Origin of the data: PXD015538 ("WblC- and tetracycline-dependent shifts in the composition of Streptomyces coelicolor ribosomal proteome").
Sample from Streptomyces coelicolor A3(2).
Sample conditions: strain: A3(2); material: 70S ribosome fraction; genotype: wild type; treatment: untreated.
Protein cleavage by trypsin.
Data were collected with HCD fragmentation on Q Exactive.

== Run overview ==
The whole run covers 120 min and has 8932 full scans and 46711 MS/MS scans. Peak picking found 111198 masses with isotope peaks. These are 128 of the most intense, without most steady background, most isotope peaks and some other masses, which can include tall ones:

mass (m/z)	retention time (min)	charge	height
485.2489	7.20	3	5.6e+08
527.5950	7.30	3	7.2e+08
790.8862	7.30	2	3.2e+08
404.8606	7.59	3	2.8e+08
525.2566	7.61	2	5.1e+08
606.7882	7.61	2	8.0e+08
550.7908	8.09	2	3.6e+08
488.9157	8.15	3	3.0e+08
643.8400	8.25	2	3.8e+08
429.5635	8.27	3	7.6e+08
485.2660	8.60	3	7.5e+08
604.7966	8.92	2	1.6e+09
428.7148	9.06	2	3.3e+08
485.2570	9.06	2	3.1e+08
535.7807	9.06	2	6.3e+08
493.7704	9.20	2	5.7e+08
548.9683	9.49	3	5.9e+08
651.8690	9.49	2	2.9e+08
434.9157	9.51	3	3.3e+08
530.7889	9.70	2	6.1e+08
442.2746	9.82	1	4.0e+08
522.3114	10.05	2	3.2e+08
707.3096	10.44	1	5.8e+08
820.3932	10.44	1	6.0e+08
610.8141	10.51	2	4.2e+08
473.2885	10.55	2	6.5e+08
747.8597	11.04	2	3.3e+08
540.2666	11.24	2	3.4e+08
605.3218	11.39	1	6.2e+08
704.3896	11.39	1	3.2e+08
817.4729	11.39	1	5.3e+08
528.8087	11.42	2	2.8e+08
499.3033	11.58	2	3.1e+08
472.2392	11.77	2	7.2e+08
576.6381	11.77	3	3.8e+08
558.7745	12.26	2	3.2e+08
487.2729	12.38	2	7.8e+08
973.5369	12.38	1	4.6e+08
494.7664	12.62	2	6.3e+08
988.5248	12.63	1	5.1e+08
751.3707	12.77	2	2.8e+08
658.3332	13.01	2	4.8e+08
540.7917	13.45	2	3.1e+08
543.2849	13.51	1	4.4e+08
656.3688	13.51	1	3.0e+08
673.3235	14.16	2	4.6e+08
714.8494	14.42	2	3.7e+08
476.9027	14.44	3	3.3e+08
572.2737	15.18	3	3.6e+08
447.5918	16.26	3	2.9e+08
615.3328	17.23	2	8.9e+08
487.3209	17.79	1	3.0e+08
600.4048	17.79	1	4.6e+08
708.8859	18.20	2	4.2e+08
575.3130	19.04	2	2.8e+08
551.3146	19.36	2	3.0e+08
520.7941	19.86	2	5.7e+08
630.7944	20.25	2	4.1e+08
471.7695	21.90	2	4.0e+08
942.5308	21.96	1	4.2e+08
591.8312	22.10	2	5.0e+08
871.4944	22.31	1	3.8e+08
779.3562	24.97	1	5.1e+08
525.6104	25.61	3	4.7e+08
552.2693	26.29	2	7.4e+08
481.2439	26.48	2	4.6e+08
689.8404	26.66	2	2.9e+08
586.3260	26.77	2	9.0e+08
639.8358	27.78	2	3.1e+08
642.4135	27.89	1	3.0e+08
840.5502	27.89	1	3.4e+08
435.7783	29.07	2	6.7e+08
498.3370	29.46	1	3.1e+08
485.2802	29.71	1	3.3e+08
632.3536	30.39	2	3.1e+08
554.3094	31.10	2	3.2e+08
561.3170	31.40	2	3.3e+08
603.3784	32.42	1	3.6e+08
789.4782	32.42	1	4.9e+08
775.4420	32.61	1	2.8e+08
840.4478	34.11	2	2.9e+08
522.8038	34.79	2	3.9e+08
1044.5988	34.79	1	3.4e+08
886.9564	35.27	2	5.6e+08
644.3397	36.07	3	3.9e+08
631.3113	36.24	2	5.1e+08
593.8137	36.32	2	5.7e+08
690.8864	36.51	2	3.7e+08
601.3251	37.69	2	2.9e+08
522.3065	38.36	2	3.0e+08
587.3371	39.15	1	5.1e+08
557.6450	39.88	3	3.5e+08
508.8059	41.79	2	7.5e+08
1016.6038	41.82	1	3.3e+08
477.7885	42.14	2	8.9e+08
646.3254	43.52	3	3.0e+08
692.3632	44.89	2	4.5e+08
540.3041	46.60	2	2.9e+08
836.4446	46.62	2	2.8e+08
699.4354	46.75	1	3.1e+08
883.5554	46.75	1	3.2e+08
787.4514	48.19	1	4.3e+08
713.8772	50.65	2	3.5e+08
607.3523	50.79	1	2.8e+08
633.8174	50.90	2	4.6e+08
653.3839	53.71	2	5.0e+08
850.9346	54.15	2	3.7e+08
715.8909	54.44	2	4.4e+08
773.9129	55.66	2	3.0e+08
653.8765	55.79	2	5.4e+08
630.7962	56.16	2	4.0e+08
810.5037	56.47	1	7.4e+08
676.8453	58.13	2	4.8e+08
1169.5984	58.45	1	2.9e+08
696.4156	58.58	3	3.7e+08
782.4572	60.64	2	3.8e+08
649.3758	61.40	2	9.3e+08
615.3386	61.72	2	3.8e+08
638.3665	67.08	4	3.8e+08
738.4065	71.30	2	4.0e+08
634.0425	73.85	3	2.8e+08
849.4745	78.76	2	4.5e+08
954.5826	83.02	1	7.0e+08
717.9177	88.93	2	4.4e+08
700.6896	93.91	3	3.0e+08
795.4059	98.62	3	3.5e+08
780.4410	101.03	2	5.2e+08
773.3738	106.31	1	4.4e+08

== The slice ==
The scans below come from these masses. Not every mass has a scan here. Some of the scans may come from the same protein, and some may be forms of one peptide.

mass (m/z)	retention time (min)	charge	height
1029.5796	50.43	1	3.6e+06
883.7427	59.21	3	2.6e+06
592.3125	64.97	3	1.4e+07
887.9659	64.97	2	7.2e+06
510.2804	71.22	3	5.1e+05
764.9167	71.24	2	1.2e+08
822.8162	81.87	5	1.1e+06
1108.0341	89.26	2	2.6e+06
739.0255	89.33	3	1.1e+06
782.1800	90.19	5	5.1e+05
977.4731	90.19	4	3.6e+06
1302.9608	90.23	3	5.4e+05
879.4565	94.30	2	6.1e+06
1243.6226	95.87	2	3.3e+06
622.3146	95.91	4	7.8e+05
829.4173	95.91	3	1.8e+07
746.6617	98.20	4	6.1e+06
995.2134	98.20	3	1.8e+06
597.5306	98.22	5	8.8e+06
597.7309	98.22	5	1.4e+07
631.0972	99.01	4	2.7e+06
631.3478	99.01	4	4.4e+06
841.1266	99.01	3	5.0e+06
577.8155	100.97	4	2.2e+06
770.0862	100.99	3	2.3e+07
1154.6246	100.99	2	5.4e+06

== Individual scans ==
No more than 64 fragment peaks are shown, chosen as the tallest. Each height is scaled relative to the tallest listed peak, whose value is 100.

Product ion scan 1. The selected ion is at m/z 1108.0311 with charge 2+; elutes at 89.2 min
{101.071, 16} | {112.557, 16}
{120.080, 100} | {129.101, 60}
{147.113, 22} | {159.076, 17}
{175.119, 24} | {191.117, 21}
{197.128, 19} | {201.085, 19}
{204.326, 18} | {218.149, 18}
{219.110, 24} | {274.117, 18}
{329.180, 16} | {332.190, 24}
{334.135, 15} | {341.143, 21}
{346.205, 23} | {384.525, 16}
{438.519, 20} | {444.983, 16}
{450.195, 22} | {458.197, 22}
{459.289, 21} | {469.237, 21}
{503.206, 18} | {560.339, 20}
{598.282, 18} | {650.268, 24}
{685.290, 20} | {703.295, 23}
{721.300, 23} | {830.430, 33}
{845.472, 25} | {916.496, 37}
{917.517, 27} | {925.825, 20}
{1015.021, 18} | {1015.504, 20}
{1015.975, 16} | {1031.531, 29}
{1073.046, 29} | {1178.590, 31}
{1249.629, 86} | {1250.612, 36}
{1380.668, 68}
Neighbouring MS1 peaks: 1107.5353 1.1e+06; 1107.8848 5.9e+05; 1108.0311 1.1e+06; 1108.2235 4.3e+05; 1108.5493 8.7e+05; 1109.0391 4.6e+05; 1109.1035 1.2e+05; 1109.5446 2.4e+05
Call: AFGSSAEAIMAFDAGDLTLQAK at M+1, probability 0.99
Annotation: 120.080 [imm F], 1249.629 [y12], 1380.668 [y13], 129.101 [y1-18], 916.496 [y9], 1178.590 [y11], 1031.531 [y10], 845.472 [y8], 650.268 [b7], 219.110 [b2], 703.295 [b8-18], 346.205 [y3], 721.300 [b8], 450.195 [b5], 147.113 [y1], 191.117 [a2], 459.289 [y4], 560.339 [y5], 201.085 [int. AE], 218.149 [y2], 159.076 [int. SA], 329.180 [y3-17], 101.071 [imm Q], 334.135 [int. AFD]

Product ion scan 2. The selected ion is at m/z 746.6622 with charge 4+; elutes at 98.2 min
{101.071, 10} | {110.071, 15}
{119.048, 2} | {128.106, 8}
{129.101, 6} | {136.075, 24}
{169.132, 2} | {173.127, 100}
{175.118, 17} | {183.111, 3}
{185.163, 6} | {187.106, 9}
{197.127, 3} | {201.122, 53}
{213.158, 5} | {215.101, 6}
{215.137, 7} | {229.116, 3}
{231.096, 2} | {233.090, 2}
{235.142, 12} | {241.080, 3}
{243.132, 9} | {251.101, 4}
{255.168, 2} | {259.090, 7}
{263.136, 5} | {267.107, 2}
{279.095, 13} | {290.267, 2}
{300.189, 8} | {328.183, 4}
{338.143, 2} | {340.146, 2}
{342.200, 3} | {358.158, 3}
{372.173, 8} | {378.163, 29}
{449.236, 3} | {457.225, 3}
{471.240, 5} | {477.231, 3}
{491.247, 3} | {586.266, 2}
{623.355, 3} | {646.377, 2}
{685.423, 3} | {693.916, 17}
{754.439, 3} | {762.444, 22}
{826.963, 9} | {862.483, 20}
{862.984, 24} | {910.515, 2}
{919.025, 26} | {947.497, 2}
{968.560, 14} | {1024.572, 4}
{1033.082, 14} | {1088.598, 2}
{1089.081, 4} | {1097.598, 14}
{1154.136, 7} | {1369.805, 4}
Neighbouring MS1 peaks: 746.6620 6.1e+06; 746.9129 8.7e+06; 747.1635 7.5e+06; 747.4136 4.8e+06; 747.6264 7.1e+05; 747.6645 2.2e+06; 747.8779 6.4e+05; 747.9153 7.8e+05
Call: TVVYDVLEEVIAEHPVLLNRAPTLHR, probability 0.99
Annotation: 173.127 [a2], 201.122 [b2], 378.163 [int. VYD], 919.025 [y16^2+], 862.984 [y15^2+ 13C], 136.075 [imm Y], 762.444 [y13^2+], 862.483 [y15^2+], 693.916 [y12^2+], 175.118 [y1], 110.071 [imm H], 968.560 [y17^2+], 1097.598 [y19^2+], 1033.082 [y18^2+], 279.095 [int. YD], 235.142 [int. VY-28], 243.132 [int. LE], 826.963 [y14^2+], 187.106 [int. DV-28], 300.189 [b3], 372.173 [int. LEE], 1154.136 [y20^2+], 259.090 [int. EE], 215.137 [int. TL], 185.163 [int. VL-28], 215.101 [int. DV], 263.136 [int. VY], 213.158 [int. VL], 471.240 [int. VLEE], 1089.081 [y19-17^2+], 1369.805 [y12-17], 328.183 [int. DVL], 251.101 [int. YD-28], 1024.572 [y18-17^2+], 491.247 [int. YDVL], 342.200 [int. VLE], 623.355 [y5], 197.127 [int. PV], 358.158 [int. EEV], 241.080 [int. EE-18], 477.231 [int. VVYD], 183.111 [b2-18], 457.225 [int. DVLE], 229.116 [int. EV], 169.132 [int. PV-28], 340.146 [int. EEV-18], 267.107 [int. EH], 910.515 [y16-17^2+], 1088.598 [y19-18^2+], 231.096 [int. EE-28], 338.143 [int. AEH]

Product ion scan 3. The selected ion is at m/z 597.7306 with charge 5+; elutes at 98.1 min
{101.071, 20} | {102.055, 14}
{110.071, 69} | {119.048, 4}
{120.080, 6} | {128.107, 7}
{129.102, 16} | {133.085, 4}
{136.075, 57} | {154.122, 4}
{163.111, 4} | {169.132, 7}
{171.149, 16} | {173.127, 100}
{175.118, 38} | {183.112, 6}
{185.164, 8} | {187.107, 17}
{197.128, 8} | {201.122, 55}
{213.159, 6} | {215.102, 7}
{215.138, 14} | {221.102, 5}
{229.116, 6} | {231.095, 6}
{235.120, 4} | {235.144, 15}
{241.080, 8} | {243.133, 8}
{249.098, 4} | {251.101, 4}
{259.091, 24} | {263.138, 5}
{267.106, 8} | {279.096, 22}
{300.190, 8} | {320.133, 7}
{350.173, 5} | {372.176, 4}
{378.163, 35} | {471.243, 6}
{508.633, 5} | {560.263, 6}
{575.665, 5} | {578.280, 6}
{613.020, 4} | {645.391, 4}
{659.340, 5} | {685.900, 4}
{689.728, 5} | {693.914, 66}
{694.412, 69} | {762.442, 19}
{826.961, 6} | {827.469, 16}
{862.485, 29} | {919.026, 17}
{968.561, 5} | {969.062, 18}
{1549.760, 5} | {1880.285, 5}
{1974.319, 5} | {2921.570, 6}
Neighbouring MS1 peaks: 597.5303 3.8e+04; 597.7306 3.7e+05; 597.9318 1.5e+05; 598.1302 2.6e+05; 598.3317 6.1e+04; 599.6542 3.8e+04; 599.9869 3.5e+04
Call: TVVYDVLEEVIAEHPVLLNRAPTLHR at M+1, probability 0.90
Annotation: 173.127 [a2], 694.412 [y12^2+ 13C], 110.071 [imm H], 693.914 [y12^2+], 136.075 [imm Y], 201.122 [b2], 175.118 [y1], 378.163 [int. VYD], 862.485 [y15^2+], 259.091 [int. EE], 279.096 [int. YD], 762.442 [y13^2+], 969.062 [y17^2+ 13C], 919.026 [y16^2+], 187.107 [int. DV-28], 827.469 [y14^2+ 13C], 235.144 [int. VY-28], 215.138 [int. TL], 102.055 [imm E], 267.106 [int. EH], 197.128 [int. PV], 243.133 [int. LE], 300.190 [b3], 241.080 [int. EE-18], 185.164 [int. VL-28], 169.132 [int. PV-28], 215.102 [int. DV], 826.961 [y14^2+], 229.116 [int. EV], 213.159 [int. VL], 578.280 [b5], 231.095 [int. EE-28], 560.263 [b5-18], 183.112 [b2-18], 471.243 [int. VLEE], 968.561 [y17^2+], 659.340 [b6-18], 263.138 [int. VY], 508.633 [y13^3+], 249.098 [int. EH-18], 251.101 [int. YD-28], 372.176 [int. LEE], 645.391 [y11^2+], 613.020 [y16^3+], 235.120 [int. HP]

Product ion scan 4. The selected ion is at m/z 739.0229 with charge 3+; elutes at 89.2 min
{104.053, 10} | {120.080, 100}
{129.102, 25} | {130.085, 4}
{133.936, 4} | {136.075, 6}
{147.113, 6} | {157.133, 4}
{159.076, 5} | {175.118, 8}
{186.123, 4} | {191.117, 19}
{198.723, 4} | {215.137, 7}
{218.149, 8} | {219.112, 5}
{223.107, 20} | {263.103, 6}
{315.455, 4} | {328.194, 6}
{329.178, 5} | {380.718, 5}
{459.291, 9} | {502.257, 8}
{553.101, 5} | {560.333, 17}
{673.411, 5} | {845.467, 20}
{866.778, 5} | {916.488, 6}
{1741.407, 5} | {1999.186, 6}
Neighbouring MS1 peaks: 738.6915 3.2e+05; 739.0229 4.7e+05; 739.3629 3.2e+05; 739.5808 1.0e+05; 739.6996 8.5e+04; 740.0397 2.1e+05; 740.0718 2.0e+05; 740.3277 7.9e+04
Call: AFGSSAEAIMAFDAGDLTLQAK at M+1, probability 0.90
Annotation: 120.080 [imm F], 129.102 [y1-18], 845.467 [y8], 191.117 [a2], 560.333 [y5], 104.053 [imm M], 459.291 [y4], 218.149 [y2], 215.137 [int. LT], 263.103 [int. FD], 147.113 [y1], 328.194 [y3-18], 159.076 [int. SA], 219.112 [b2], 673.411 [y6], 329.178 [y3-17], 130.085 [y1-17]

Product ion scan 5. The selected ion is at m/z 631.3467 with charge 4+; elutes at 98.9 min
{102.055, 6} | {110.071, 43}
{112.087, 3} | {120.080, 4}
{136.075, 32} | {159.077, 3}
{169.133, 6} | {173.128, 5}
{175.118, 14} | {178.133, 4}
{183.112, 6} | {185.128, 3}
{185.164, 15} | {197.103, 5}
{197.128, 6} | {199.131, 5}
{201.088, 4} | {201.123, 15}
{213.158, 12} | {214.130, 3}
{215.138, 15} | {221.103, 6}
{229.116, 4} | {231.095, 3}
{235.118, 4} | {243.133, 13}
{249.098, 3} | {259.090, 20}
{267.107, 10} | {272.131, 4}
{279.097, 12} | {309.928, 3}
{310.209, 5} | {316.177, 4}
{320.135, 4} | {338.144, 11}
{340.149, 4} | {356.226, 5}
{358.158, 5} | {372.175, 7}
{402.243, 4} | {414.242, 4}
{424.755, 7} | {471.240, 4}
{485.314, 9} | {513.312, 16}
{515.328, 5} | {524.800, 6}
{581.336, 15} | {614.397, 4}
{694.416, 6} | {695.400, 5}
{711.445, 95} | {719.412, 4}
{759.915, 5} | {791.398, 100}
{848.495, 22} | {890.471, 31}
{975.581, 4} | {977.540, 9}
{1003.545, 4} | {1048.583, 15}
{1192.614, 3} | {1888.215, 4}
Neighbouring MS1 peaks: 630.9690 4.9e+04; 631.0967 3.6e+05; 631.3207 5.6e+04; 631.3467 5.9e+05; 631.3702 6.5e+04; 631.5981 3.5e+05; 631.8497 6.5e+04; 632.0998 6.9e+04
Call: GRTVVYDVLEEVIAEHPVLLNR at M+1, probability 0.99
Annotation: 791.398 [b7], 711.445 [y6], 110.071 [imm H], 136.075 [imm Y], 890.471 [b8], 848.495 [y7], 259.090 [int. EE], 513.312 [b5], 215.138 [int. LE-28], 581.336 [y10^2+], 1048.583 [y9], 201.123 [int. TV], 185.164 [int. VL-28], 175.118 [y1], 243.133 [int. LE], 213.158 [int. VL], 279.097 [int. YD], 338.144 [int. AEH], 267.107 [int. EH], 485.314 [a5], 977.540 [y8], 372.175 [int. LEE], 424.755 [y7^2+], 183.112 [int. TV-18], 694.416 [y6-17], 197.128 [int. PV], 524.800 [y9^2+], 102.055 [imm E], 169.133 [int. PV-28], 515.328 [y4], 197.103 [b2-17], 759.915 [y13^2+], 695.400 [y12^2+], 358.158 [int. EEV], 173.128 [int. TV-28], 356.226 [y6^2+], 310.209 [int. PVL], 235.118 [int. HP], 340.149 [int. EEV-18], 414.242 [b4], 320.135 [int. AEH-18], 402.243 [y3], 471.240 [int. VLEE], 1003.545 [b9], 201.088 [int. AE], 229.116 [int. EV], 272.131 [y2-17], 614.397 [y5], 249.098 [int. EH-18], 231.095 [int. EE-28], 214.130 [b2], 185.128 [int. IA], 112.087 [imm R-17]

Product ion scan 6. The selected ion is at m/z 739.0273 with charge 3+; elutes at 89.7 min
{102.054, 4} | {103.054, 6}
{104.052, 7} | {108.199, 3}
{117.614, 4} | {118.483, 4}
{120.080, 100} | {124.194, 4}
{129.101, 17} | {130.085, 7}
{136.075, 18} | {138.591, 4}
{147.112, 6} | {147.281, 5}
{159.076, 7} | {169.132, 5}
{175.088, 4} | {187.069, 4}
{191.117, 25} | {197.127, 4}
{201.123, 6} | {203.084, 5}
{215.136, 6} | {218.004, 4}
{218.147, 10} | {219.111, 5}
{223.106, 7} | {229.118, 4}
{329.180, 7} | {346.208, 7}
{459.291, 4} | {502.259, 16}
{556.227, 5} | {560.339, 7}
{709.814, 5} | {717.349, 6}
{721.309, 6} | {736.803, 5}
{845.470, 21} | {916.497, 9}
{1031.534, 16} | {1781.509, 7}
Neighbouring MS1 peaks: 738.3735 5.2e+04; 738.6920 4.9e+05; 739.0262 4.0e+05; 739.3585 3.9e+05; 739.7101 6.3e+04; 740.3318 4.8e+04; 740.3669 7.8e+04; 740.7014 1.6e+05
Call: AFGSSAEAIMAFDAGDLTLQAK at M+1, probability 0.90
Annotation: 120.080 [imm F], 191.117 [a2], 845.470 [y8], 129.101 [y1-18], 1031.534 [y10], 218.147 [y2], 916.497 [y9], 329.180 [y3-17], 159.076 [int. SA], 560.339 [y5], 346.208 [y3], 104.052 [imm M], 130.085 [y1-17], 201.123 [y2-17], 721.309 [b8], 147.112 [y1], 215.136 [int. LT], 203.084 [int. MA], 219.111 [b2], 187.069 [int. DA], 175.088 [int. MA-28], 459.291 [y4], 229.118 [int. DL], 102.054 [imm E], 197.127 [int. LT-18]

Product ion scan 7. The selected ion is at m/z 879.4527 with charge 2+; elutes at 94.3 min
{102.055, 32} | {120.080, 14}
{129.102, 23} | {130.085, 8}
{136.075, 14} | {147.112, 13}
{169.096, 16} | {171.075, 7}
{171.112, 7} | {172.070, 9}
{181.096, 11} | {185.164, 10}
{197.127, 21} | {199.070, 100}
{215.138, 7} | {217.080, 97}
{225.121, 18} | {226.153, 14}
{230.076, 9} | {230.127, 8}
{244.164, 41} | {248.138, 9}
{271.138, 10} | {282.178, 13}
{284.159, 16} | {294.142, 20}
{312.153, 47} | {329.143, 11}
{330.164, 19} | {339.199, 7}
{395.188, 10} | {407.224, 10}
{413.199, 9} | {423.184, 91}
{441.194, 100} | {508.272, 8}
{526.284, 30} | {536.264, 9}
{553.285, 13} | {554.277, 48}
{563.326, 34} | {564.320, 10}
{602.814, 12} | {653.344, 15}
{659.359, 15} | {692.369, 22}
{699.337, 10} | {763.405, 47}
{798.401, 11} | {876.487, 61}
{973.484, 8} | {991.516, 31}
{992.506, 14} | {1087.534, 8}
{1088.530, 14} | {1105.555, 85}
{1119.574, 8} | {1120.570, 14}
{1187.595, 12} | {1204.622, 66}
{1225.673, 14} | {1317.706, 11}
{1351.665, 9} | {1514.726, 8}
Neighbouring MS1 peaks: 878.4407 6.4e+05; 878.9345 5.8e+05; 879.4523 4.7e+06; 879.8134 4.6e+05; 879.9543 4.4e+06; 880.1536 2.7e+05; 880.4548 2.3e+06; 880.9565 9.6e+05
Call: (-17.03)-QLSEIVNDLAERYPK, probability 0.99
Annotation: 199.070 [int. SE-18], 441.194 [b4], 217.080 [int. SE], 423.184 [b4-18], 1105.555 [y9], 1204.622 [y10], 876.487 [y7], 554.277 [b5], 312.153 [b3], 763.405 [y6], 244.164 [y2], 563.326 [y4], 102.055 [imm E], 991.516 [y8], 526.284 [a5], 129.102 [y1-18], 692.369 [y5], 197.127 [a2], 294.142 [b3-18], 330.164 [int. LSE], 225.121 [b2], 284.159 [a3], 659.359 [y11^2+], 653.344 [b6], 136.075 [imm Y], 1088.530 [y9-17], 226.153 [y2-18], 553.285 [y9^2+], 147.112 [y1], 1187.595 [y10-17], 602.814 [y10^2+], 1317.706 [y11], 329.143 [int. VND], 407.224 [y3], 1351.665 [b12], 413.199 [a4], 536.264 [b5-18], 230.076 [int. ND], 1514.726 [b13], 130.085 [y1-17], 1087.534 [y9-18]

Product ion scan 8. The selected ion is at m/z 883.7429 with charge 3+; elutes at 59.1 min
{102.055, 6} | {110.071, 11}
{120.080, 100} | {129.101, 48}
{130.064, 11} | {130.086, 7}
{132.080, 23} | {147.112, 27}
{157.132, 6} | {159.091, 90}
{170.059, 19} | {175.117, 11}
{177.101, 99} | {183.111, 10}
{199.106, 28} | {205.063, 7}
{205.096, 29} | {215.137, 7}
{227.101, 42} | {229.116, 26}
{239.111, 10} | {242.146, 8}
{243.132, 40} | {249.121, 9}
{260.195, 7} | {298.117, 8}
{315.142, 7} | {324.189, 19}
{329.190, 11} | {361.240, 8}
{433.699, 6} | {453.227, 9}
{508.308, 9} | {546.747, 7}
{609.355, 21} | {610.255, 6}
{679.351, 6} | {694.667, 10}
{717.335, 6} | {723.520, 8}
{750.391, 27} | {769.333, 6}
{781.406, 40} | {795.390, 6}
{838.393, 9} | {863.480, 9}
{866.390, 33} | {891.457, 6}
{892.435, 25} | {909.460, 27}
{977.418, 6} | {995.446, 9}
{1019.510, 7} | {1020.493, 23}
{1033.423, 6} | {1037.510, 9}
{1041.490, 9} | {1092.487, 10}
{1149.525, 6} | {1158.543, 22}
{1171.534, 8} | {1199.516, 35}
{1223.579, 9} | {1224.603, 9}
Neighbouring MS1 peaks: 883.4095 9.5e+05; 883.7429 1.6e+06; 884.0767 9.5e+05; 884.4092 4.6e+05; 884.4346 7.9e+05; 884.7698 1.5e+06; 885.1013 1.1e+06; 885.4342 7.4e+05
Call: GFEPPAREEGEPEWQQGDTFTLK at M+1, probability 0.90
Annotation: 120.080 [imm F], 177.101 [a2], 159.091 [imm W], 129.101 [y1-18], 227.101 [int. EP], 781.406 [y7], 1199.516 [b11], 205.096 [b2], 199.106 [int. EP-28], 147.112 [y1], 909.460 [y8], 892.435 [y8-17], 1020.493 [y9-17], 609.355 [y5], 995.446 [b9-18], 1037.510 [y9], 1223.579 [y10], 508.308 [y4], 249.121 [int. TF], 361.240 [y3], 1171.534 [a11], 215.137 [int. TL], 130.086 [y1-17], 1019.510 [y9-18], 260.195 [y2], 315.142 [int. WQ], 891.457 [y8-18], 102.055 [imm E], 1149.525 [y20-17^2+]

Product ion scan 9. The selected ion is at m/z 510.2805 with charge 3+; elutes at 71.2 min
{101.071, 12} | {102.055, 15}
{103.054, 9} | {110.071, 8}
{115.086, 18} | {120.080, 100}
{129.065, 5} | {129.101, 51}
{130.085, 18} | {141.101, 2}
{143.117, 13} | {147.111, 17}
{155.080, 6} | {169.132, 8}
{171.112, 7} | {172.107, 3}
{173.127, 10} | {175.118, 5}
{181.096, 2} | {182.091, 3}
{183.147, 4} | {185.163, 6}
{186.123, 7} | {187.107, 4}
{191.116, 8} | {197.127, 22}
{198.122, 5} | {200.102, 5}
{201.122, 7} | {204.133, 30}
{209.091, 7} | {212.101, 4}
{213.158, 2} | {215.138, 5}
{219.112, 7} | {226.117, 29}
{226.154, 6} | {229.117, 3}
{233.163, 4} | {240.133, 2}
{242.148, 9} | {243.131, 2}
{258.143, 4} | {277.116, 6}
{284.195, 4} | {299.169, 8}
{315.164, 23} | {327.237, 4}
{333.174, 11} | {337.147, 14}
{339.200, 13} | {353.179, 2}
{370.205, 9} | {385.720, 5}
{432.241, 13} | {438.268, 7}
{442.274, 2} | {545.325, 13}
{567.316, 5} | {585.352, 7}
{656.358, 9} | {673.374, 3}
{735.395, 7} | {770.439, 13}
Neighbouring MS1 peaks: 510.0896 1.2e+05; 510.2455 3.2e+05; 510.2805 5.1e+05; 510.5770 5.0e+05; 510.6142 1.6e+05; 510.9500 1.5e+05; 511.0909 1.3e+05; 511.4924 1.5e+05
Call: LGIQAFEPQLVEGK, probability 0.99
Annotation: 120.080 [imm F], 129.101 [y1-18], 204.133 [y2], 226.117 [int. PQ], 315.164 [y3-18], 130.085 [y1-17], 147.111 [y1], 102.055 [imm E], 143.117 [a2], 770.439 [y7], 545.325 [y5], 432.241 [y4], 339.200 [int. PQL], 101.071 [imm Q], 333.174 [y3], 242.148 [int. IQ], 656.358 [y6-17], 370.205 [int. GIQA], 191.116 [int. AF-28], 299.169 [int. GIQ], 171.112 [b2], 438.268 [int. PQLV], 186.123 [y2-18], 201.122 [int. VE-28], 219.112 [int. AF], 185.163 [int. LV-28], 277.116 [int. FE], 200.102 [int. QA], 198.122 [int. PQ-28], 385.720 [y7^2+], 284.195 [b3], 187.107 [y2-17], 172.107 [int. QA-28], 229.117 [int. VE], 213.158 [int. LV]

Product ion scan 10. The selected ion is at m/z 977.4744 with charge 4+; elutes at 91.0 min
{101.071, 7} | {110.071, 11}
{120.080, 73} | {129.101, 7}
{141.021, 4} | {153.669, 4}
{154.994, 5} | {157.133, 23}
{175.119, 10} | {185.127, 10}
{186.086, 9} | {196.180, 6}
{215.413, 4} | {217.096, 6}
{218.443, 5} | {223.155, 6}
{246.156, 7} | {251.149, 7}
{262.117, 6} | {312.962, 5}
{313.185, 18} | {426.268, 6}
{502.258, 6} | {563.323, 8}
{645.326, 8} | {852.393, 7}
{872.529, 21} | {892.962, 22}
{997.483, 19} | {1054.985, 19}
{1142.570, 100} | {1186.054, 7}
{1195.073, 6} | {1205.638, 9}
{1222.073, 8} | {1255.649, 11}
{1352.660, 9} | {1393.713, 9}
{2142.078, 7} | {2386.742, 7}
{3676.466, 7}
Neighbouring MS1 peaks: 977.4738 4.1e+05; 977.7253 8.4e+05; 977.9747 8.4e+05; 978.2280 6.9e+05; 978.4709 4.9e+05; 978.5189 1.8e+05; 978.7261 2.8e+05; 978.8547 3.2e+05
Call: AIQIHPLVC(+57.02)TAFNADFDGDQMAVHLPLSAEAQAEAR, probability 0.90
Annotation: 1142.570 [y11], 120.080 [imm F], 157.133 [a2], 872.529 [b8], 1054.985 [y20^2+], 997.483 [y19^2+], 313.185 [b3], 1255.649 [y12], 110.071 [imm H], 175.119 [y1], 185.127 [b2], 186.086 [int. NA], 645.326 [y6], 563.323 [b5], 1186.054 [y22^2+], 246.156 [y2], 101.071 [imm Q], 251.149 [int. IH], 426.268 [b4], 223.155 [int. IH-28], 262.117 [int. FN]

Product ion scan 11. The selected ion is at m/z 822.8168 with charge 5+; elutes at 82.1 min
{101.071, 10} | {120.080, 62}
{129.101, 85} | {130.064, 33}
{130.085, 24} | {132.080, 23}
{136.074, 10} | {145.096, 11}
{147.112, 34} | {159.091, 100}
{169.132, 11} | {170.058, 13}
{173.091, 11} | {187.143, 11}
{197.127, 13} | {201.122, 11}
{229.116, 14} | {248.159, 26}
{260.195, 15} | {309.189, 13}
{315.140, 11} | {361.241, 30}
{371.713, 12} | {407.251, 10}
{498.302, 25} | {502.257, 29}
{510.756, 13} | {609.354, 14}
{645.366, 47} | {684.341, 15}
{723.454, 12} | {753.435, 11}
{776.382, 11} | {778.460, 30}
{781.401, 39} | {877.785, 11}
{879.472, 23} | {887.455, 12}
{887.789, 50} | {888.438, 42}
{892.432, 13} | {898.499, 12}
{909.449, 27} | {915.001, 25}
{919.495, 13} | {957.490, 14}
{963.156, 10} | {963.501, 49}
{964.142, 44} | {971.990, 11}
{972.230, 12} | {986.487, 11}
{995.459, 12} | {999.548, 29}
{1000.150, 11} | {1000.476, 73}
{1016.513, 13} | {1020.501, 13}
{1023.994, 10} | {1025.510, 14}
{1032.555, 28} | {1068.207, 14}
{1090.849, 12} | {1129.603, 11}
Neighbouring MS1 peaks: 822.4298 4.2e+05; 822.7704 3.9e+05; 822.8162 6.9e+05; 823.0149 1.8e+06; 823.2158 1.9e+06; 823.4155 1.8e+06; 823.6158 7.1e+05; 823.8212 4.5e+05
Call: IDIRFPVGTIPPRGFEPPAREEGEPEWQQGDTFTLK, probability 0.90
Annotation: 159.091 [imm W], 129.101 [y1-18], 120.080 [imm F], 887.789 [b24^3+], 645.366 [b5], 781.401 [y7], 147.112 [y1], 361.241 [y3], 999.548 [b9], 498.302 [b4], 130.085 [y1-17], 260.195 [y2], 684.341 [int. PPRGFE], 229.116 [b2], 609.354 [y5], 1020.501 [y9-17], 892.432 [y8-17], 898.499 [b8], 371.713 [b6^2+], 201.122 [a2], 1000.150 [y26^3+], 101.071 [imm Q], 963.156 [b26^3+]

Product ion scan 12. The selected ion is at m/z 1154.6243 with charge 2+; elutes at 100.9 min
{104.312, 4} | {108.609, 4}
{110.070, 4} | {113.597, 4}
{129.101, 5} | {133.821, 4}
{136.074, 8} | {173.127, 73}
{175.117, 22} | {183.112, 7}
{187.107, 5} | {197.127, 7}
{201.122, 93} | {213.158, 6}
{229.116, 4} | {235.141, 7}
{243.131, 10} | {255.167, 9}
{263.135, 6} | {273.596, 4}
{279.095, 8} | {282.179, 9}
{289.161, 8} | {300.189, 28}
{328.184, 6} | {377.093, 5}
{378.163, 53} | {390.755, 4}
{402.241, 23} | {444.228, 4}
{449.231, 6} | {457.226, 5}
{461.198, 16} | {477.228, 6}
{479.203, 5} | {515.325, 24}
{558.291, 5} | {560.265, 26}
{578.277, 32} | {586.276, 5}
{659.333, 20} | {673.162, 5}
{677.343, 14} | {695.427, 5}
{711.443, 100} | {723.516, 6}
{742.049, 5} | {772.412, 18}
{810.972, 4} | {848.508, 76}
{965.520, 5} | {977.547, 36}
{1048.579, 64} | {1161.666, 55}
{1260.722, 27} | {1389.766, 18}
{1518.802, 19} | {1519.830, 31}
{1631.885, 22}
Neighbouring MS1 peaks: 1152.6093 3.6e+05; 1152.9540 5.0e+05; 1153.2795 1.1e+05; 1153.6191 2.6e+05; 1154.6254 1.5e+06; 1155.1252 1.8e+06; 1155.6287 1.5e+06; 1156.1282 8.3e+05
Relative to scan 2, this peptide measures about 675.39 Da lighter. Recurring here: scan 2's b2, b3 and y1.
Call: TVVYDVLEEVIAEHPVLLNR, probability 0.99
Annotation: 711.443 [y6], 201.122 [b2], 848.508 [y7], 173.127 [a2], 1048.579 [y9], 1161.666 [y10], 378.163 [int. VYD], 977.547 [y8], 578.277 [b5], 300.189 [b3], 1260.722 [y11], 560.265 [b5-18], 515.325 [y4], 402.241 [y3], 1631.885 [y14], 175.117 [y1], 659.333 [b6-18], 1518.802 [y13], 772.412 [b7-18], 1389.766 [y12], 677.343 [b6], 243.131 [int. LE], 282.179 [b3-18], 136.074 [imm Y], 289.161 [y2], 279.095 [int. YD], 197.127 [int. PV], 183.112 [b2-18], 235.141 [int. VY-28], 213.158 [int. VL], 477.228 [int. VVYD], 328.184 [int. DVL], 263.135 [int. VY], 457.226 [int. DVLE], 110.070 [imm H], 229.116 [int. EV]

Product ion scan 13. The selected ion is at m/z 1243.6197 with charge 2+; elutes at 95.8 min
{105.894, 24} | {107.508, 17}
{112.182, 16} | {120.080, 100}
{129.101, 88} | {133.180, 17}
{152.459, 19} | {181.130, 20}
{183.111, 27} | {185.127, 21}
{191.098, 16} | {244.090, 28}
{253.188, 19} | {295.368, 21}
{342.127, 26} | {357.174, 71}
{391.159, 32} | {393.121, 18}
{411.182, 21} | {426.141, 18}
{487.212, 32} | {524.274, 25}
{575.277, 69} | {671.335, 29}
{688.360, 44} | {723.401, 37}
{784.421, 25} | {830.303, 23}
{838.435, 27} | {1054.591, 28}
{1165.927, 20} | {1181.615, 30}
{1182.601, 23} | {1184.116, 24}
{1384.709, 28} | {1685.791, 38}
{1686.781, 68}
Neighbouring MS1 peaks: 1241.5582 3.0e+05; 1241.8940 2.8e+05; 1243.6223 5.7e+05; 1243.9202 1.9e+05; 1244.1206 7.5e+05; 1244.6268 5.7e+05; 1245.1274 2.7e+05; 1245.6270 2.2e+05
Call: ALFNELLPEDYPFVDYEVGKK, probability 0.90
Annotation: 120.080 [imm F], 129.101 [y1-18], 357.174 [int. NEL], 575.277 [b5], 1686.781 [y14 13C], 688.360 [b6], 1685.791 [y14], 723.401 [y6], 391.159 [int. FNE], 1181.615 [y10], 671.335 [b6-17], 838.435 [y7], 342.127 [int. PED], 784.421 [b7-17], 185.127 [b2]

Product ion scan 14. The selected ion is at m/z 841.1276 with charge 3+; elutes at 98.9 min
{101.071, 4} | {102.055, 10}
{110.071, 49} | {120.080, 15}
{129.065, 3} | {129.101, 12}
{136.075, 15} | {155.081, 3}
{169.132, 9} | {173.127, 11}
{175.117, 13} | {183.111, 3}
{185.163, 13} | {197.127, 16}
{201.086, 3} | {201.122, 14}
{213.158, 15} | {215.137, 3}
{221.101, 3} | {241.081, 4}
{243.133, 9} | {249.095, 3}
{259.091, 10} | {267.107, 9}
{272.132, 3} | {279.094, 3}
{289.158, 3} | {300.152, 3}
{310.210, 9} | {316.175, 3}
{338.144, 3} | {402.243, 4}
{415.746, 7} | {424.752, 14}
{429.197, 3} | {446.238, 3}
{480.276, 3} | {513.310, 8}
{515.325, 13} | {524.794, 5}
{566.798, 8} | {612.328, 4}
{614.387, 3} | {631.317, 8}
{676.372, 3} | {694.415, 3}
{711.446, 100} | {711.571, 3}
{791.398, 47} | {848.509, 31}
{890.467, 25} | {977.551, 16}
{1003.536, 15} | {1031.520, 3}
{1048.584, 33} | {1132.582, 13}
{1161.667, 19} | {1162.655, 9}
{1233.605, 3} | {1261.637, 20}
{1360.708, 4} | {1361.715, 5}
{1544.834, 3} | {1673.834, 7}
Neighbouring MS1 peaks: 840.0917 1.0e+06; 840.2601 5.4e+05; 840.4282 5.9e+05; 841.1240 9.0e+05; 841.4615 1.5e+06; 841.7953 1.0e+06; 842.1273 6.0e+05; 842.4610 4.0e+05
Relative to scan 12, the neutral mass is about 213.13 Da heavier. Shared peaks include that scan's y2, y3, y4, y6, y7, y8, y9 and y10. Shifted by that mass: scan 12's b3 to 513.310 (b5 here), b5 to 791.398 (b7 here), b6 to 890.467 (b8 here).
Call: GRTVVYDVLEEVIAEHPVLLNR, probability 0.99
Annotation: 711.446 [y6], 110.071 [imm H], 791.398 [b7], 1048.584 [y9], 848.509 [y7], 890.467 [b8], 1261.637 [b11], 1161.667 [y10], 197.127 [int. PV], 977.551 [y8], 1003.536 [b9], 213.158 [int. VL], 136.075 [imm Y], 424.752 [y7^2+], 201.122 [int. TV], 185.163 [int. VL-28], 175.117 [y1], 515.325 [y4], 1132.582 [b10], 173.127 [int. TV-28], 259.091 [int. EE], 102.055 [imm E], 243.133 [int. LE], 169.132 [int. PV-28], 267.107 [int. EH], 310.210 [int. PVL], 566.798 [b10^2+], 513.310 [b5], 631.317 [b11^2+], 524.794 [y9^2+], 1361.715 [b12 13C], 402.243 [y3], 1360.708 [b12], 241.081 [int. EE-18], 694.415 [y6-17], 272.132 [y2-17], 183.111 [int. TV-18], 338.144 [int. AEH], 289.158 [y2], 676.372 [b6], 201.086 [int. AE], 614.387 [y5], 480.276 [y8-18^2+], 215.137 [int. LE-28], 1544.834 [b14], 249.095 [int. EH-18], 279.094 [int. YD]

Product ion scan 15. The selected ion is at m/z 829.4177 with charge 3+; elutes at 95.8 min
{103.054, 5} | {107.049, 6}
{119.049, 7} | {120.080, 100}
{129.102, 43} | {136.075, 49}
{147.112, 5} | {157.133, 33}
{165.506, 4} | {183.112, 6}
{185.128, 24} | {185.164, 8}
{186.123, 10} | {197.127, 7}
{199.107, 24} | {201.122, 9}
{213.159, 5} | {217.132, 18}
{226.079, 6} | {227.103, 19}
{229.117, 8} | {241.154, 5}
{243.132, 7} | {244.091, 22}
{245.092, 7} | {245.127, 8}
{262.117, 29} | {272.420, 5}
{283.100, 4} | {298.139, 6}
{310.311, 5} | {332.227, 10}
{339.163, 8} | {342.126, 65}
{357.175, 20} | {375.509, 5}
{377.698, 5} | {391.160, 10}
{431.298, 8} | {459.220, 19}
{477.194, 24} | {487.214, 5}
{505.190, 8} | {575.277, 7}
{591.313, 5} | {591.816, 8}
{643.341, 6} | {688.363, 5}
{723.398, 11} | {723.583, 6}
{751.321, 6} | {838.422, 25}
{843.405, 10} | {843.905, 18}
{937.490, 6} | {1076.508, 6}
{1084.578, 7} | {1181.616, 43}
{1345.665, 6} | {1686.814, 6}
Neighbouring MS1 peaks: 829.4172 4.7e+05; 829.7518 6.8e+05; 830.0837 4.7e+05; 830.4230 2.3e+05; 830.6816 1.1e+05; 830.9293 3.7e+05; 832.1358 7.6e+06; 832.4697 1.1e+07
The same neutral mass as scan 13, in a different charge state and at about the same time. The peaks in common include that scan's b2, b5, b6, y6, y7 and y10.
Call: ALFNELLPEDYPFVDYEVGKK, probability 0.99
Annotation: 120.080 [imm F], 342.126 [int. PED], 136.075 [imm Y], 129.102 [y1-18], 1181.616 [y10], 157.133 [a2], 262.117 [int. FN], 838.422 [y7], 185.128 [b2], 199.107 [int. PE-28], 244.091 [int. NE], 357.175 [int. NEL], 227.103 [int. PE], 459.220 [int. PFVD], 217.132 [int. PF-28], 843.905 [y14^2+ 13C], 723.398 [y6], 843.405 [y14^2+], 391.160 [int. FNE], 186.123 [int. GK], 332.227 [y3], 201.122 [int. EV-28], 339.163 [int. NEL-18], 431.298 [y4], 505.190 [int. PEDY], 245.127 [int. PF], 591.816 [y10^2+ 13C], 229.117 [int. EV], 243.132 [int. EL], 575.277 [b5], 1084.578 [y9], 937.490 [y8], 226.079 [int. NE-18], 147.112 [y1], 688.363 [b6], 591.313 [y10^2+]

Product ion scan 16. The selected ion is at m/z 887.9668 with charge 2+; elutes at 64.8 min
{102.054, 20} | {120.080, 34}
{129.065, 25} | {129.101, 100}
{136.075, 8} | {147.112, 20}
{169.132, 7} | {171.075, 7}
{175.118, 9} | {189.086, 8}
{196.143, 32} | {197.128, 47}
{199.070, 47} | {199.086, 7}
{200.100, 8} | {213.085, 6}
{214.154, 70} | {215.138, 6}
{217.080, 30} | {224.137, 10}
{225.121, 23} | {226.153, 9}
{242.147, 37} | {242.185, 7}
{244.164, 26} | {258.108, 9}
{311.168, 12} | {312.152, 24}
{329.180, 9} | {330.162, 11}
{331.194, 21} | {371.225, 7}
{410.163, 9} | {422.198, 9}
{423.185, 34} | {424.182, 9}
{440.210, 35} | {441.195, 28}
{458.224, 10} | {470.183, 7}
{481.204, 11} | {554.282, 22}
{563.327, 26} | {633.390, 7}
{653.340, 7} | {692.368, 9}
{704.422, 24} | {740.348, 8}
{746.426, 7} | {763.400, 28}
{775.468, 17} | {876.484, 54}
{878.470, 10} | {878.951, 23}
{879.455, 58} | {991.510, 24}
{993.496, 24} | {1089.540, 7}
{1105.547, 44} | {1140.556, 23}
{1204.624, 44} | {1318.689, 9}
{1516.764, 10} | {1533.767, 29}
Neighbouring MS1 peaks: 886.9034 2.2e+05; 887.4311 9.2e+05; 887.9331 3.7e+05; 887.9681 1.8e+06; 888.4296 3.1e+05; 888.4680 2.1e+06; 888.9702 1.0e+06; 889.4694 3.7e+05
Against scan 7, the neutral mass is about 17.03 Da heavier. Recurring here: that scan's y2, y4, y5, y6, y7, y8, y9 and y10. Shifted by that mass: scan 7's b2 to 242.147, b3 to 329.180, b4 to 458.224.
Call: QLSEIVNDLAERYPK, probability 0.99
Annotation: 129.101 [y1-18], 214.154 [a2], 879.455 [precursor-17^2+], 876.484 [y7], 199.070 [int. SE-18], 1105.547 [y9], 1204.624 [y10], 242.147 [b2], 440.210 [b4-18], 217.080 [int. SE], 1533.767 [y13], 441.195 [b4-17], 763.400 [y6], 563.327 [y4], 244.164 [y2], 312.152 [b3-17], 991.510 [y8], 225.121 [b2-17], 878.951 [precursor-18^2+], 554.282 [b5-17], 102.054 [imm E], 147.112 [y1], 311.168 [b3-18], 330.162 [int. LSE], 224.137 [b2-18], 1516.764 [y13-17], 458.224 [b4], 226.153 [y2-18], 692.368 [y5], 329.180 [b3], 136.075 [imm Y], 189.086 [int. SE-28], 653.340 [b6-17]

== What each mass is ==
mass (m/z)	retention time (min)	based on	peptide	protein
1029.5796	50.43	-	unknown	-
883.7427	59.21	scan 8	GFEPPAREEGEPEWQQGDTFTLK at M+1	rpoC
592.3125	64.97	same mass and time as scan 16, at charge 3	QLSEIVNDLAERYPK	rpoC
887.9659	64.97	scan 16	QLSEIVNDLAERYPK	rpoC
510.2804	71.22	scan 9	LGIQAFEPQLVEGK	rpoC
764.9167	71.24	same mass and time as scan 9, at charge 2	LGIQAFEPQLVEGK	rpoC
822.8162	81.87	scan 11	IDIRFPVGTIPPRGFEPPAREEGEPEWQQGDTFTLK	rpoC
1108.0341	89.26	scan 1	AFGSSAEAIMAFDAGDLTLQAK at M+1	rpoC
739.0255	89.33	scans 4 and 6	AFGSSAEAIMAFDAGDLTLQAK at M+1	rpoC
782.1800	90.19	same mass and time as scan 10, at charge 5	AIQIHPLVC(+57.02)TAFNADFDGDQMAVHLPLSAEAQAEAR	rpoC
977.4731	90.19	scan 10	AIQIHPLVC(+57.02)TAFNADFDGDQMAVHLPLSAEAQAEAR	rpoC
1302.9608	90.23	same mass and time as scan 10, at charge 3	AIQIHPLVC(+57.02)TAFNADFDGDQMAVHLPLSAEAQAEAR	rpoC
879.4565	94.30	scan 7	(-17.03)-QLSEIVNDLAERYPK	rpoC
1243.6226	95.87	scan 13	ALFNELLPEDYPFVDYEVGKK	rpoC
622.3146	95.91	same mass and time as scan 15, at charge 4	ALFNELLPEDYPFVDYEVGKK	rpoC
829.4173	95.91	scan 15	ALFNELLPEDYPFVDYEVGKK	rpoC
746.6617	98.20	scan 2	TVVYDVLEEVIAEHPVLLNRAPTLHR	rpoC
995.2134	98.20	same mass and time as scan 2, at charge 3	TVVYDVLEEVIAEHPVLLNRAPTLHR	rpoC
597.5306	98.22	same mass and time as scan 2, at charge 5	TVVYDVLEEVIAEHPVLLNRAPTLHR	rpoC
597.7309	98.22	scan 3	TVVYDVLEEVIAEHPVLLNRAPTLHR at M+1	rpoC
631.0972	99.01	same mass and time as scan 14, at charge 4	GRTVVYDVLEEVIAEHPVLLNR	rpoC
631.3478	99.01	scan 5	GRTVVYDVLEEVIAEHPVLLNR at M+1	rpoC
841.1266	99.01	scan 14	GRTVVYDVLEEVIAEHPVLLNR	rpoC
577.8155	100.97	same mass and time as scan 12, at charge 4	TVVYDVLEEVIAEHPVLLNR	rpoC
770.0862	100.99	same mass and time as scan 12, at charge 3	TVVYDVLEEVIAEHPVLLNR	rpoC
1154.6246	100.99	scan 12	TVVYDVLEEVIAEHPVLLNR	rpoC

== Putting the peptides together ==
- Scans 1, 2, 3, 4, 5, 6, 7, 8, 9, 10, 11, 12, 13, 14, 15 and 16: 10 peptides of DNA-directed RNA polymerase subunit beta' (rpoC, Q8CJT1). These scans cover residues 479-556, 603-660 and 666-701 of its 1299 residues.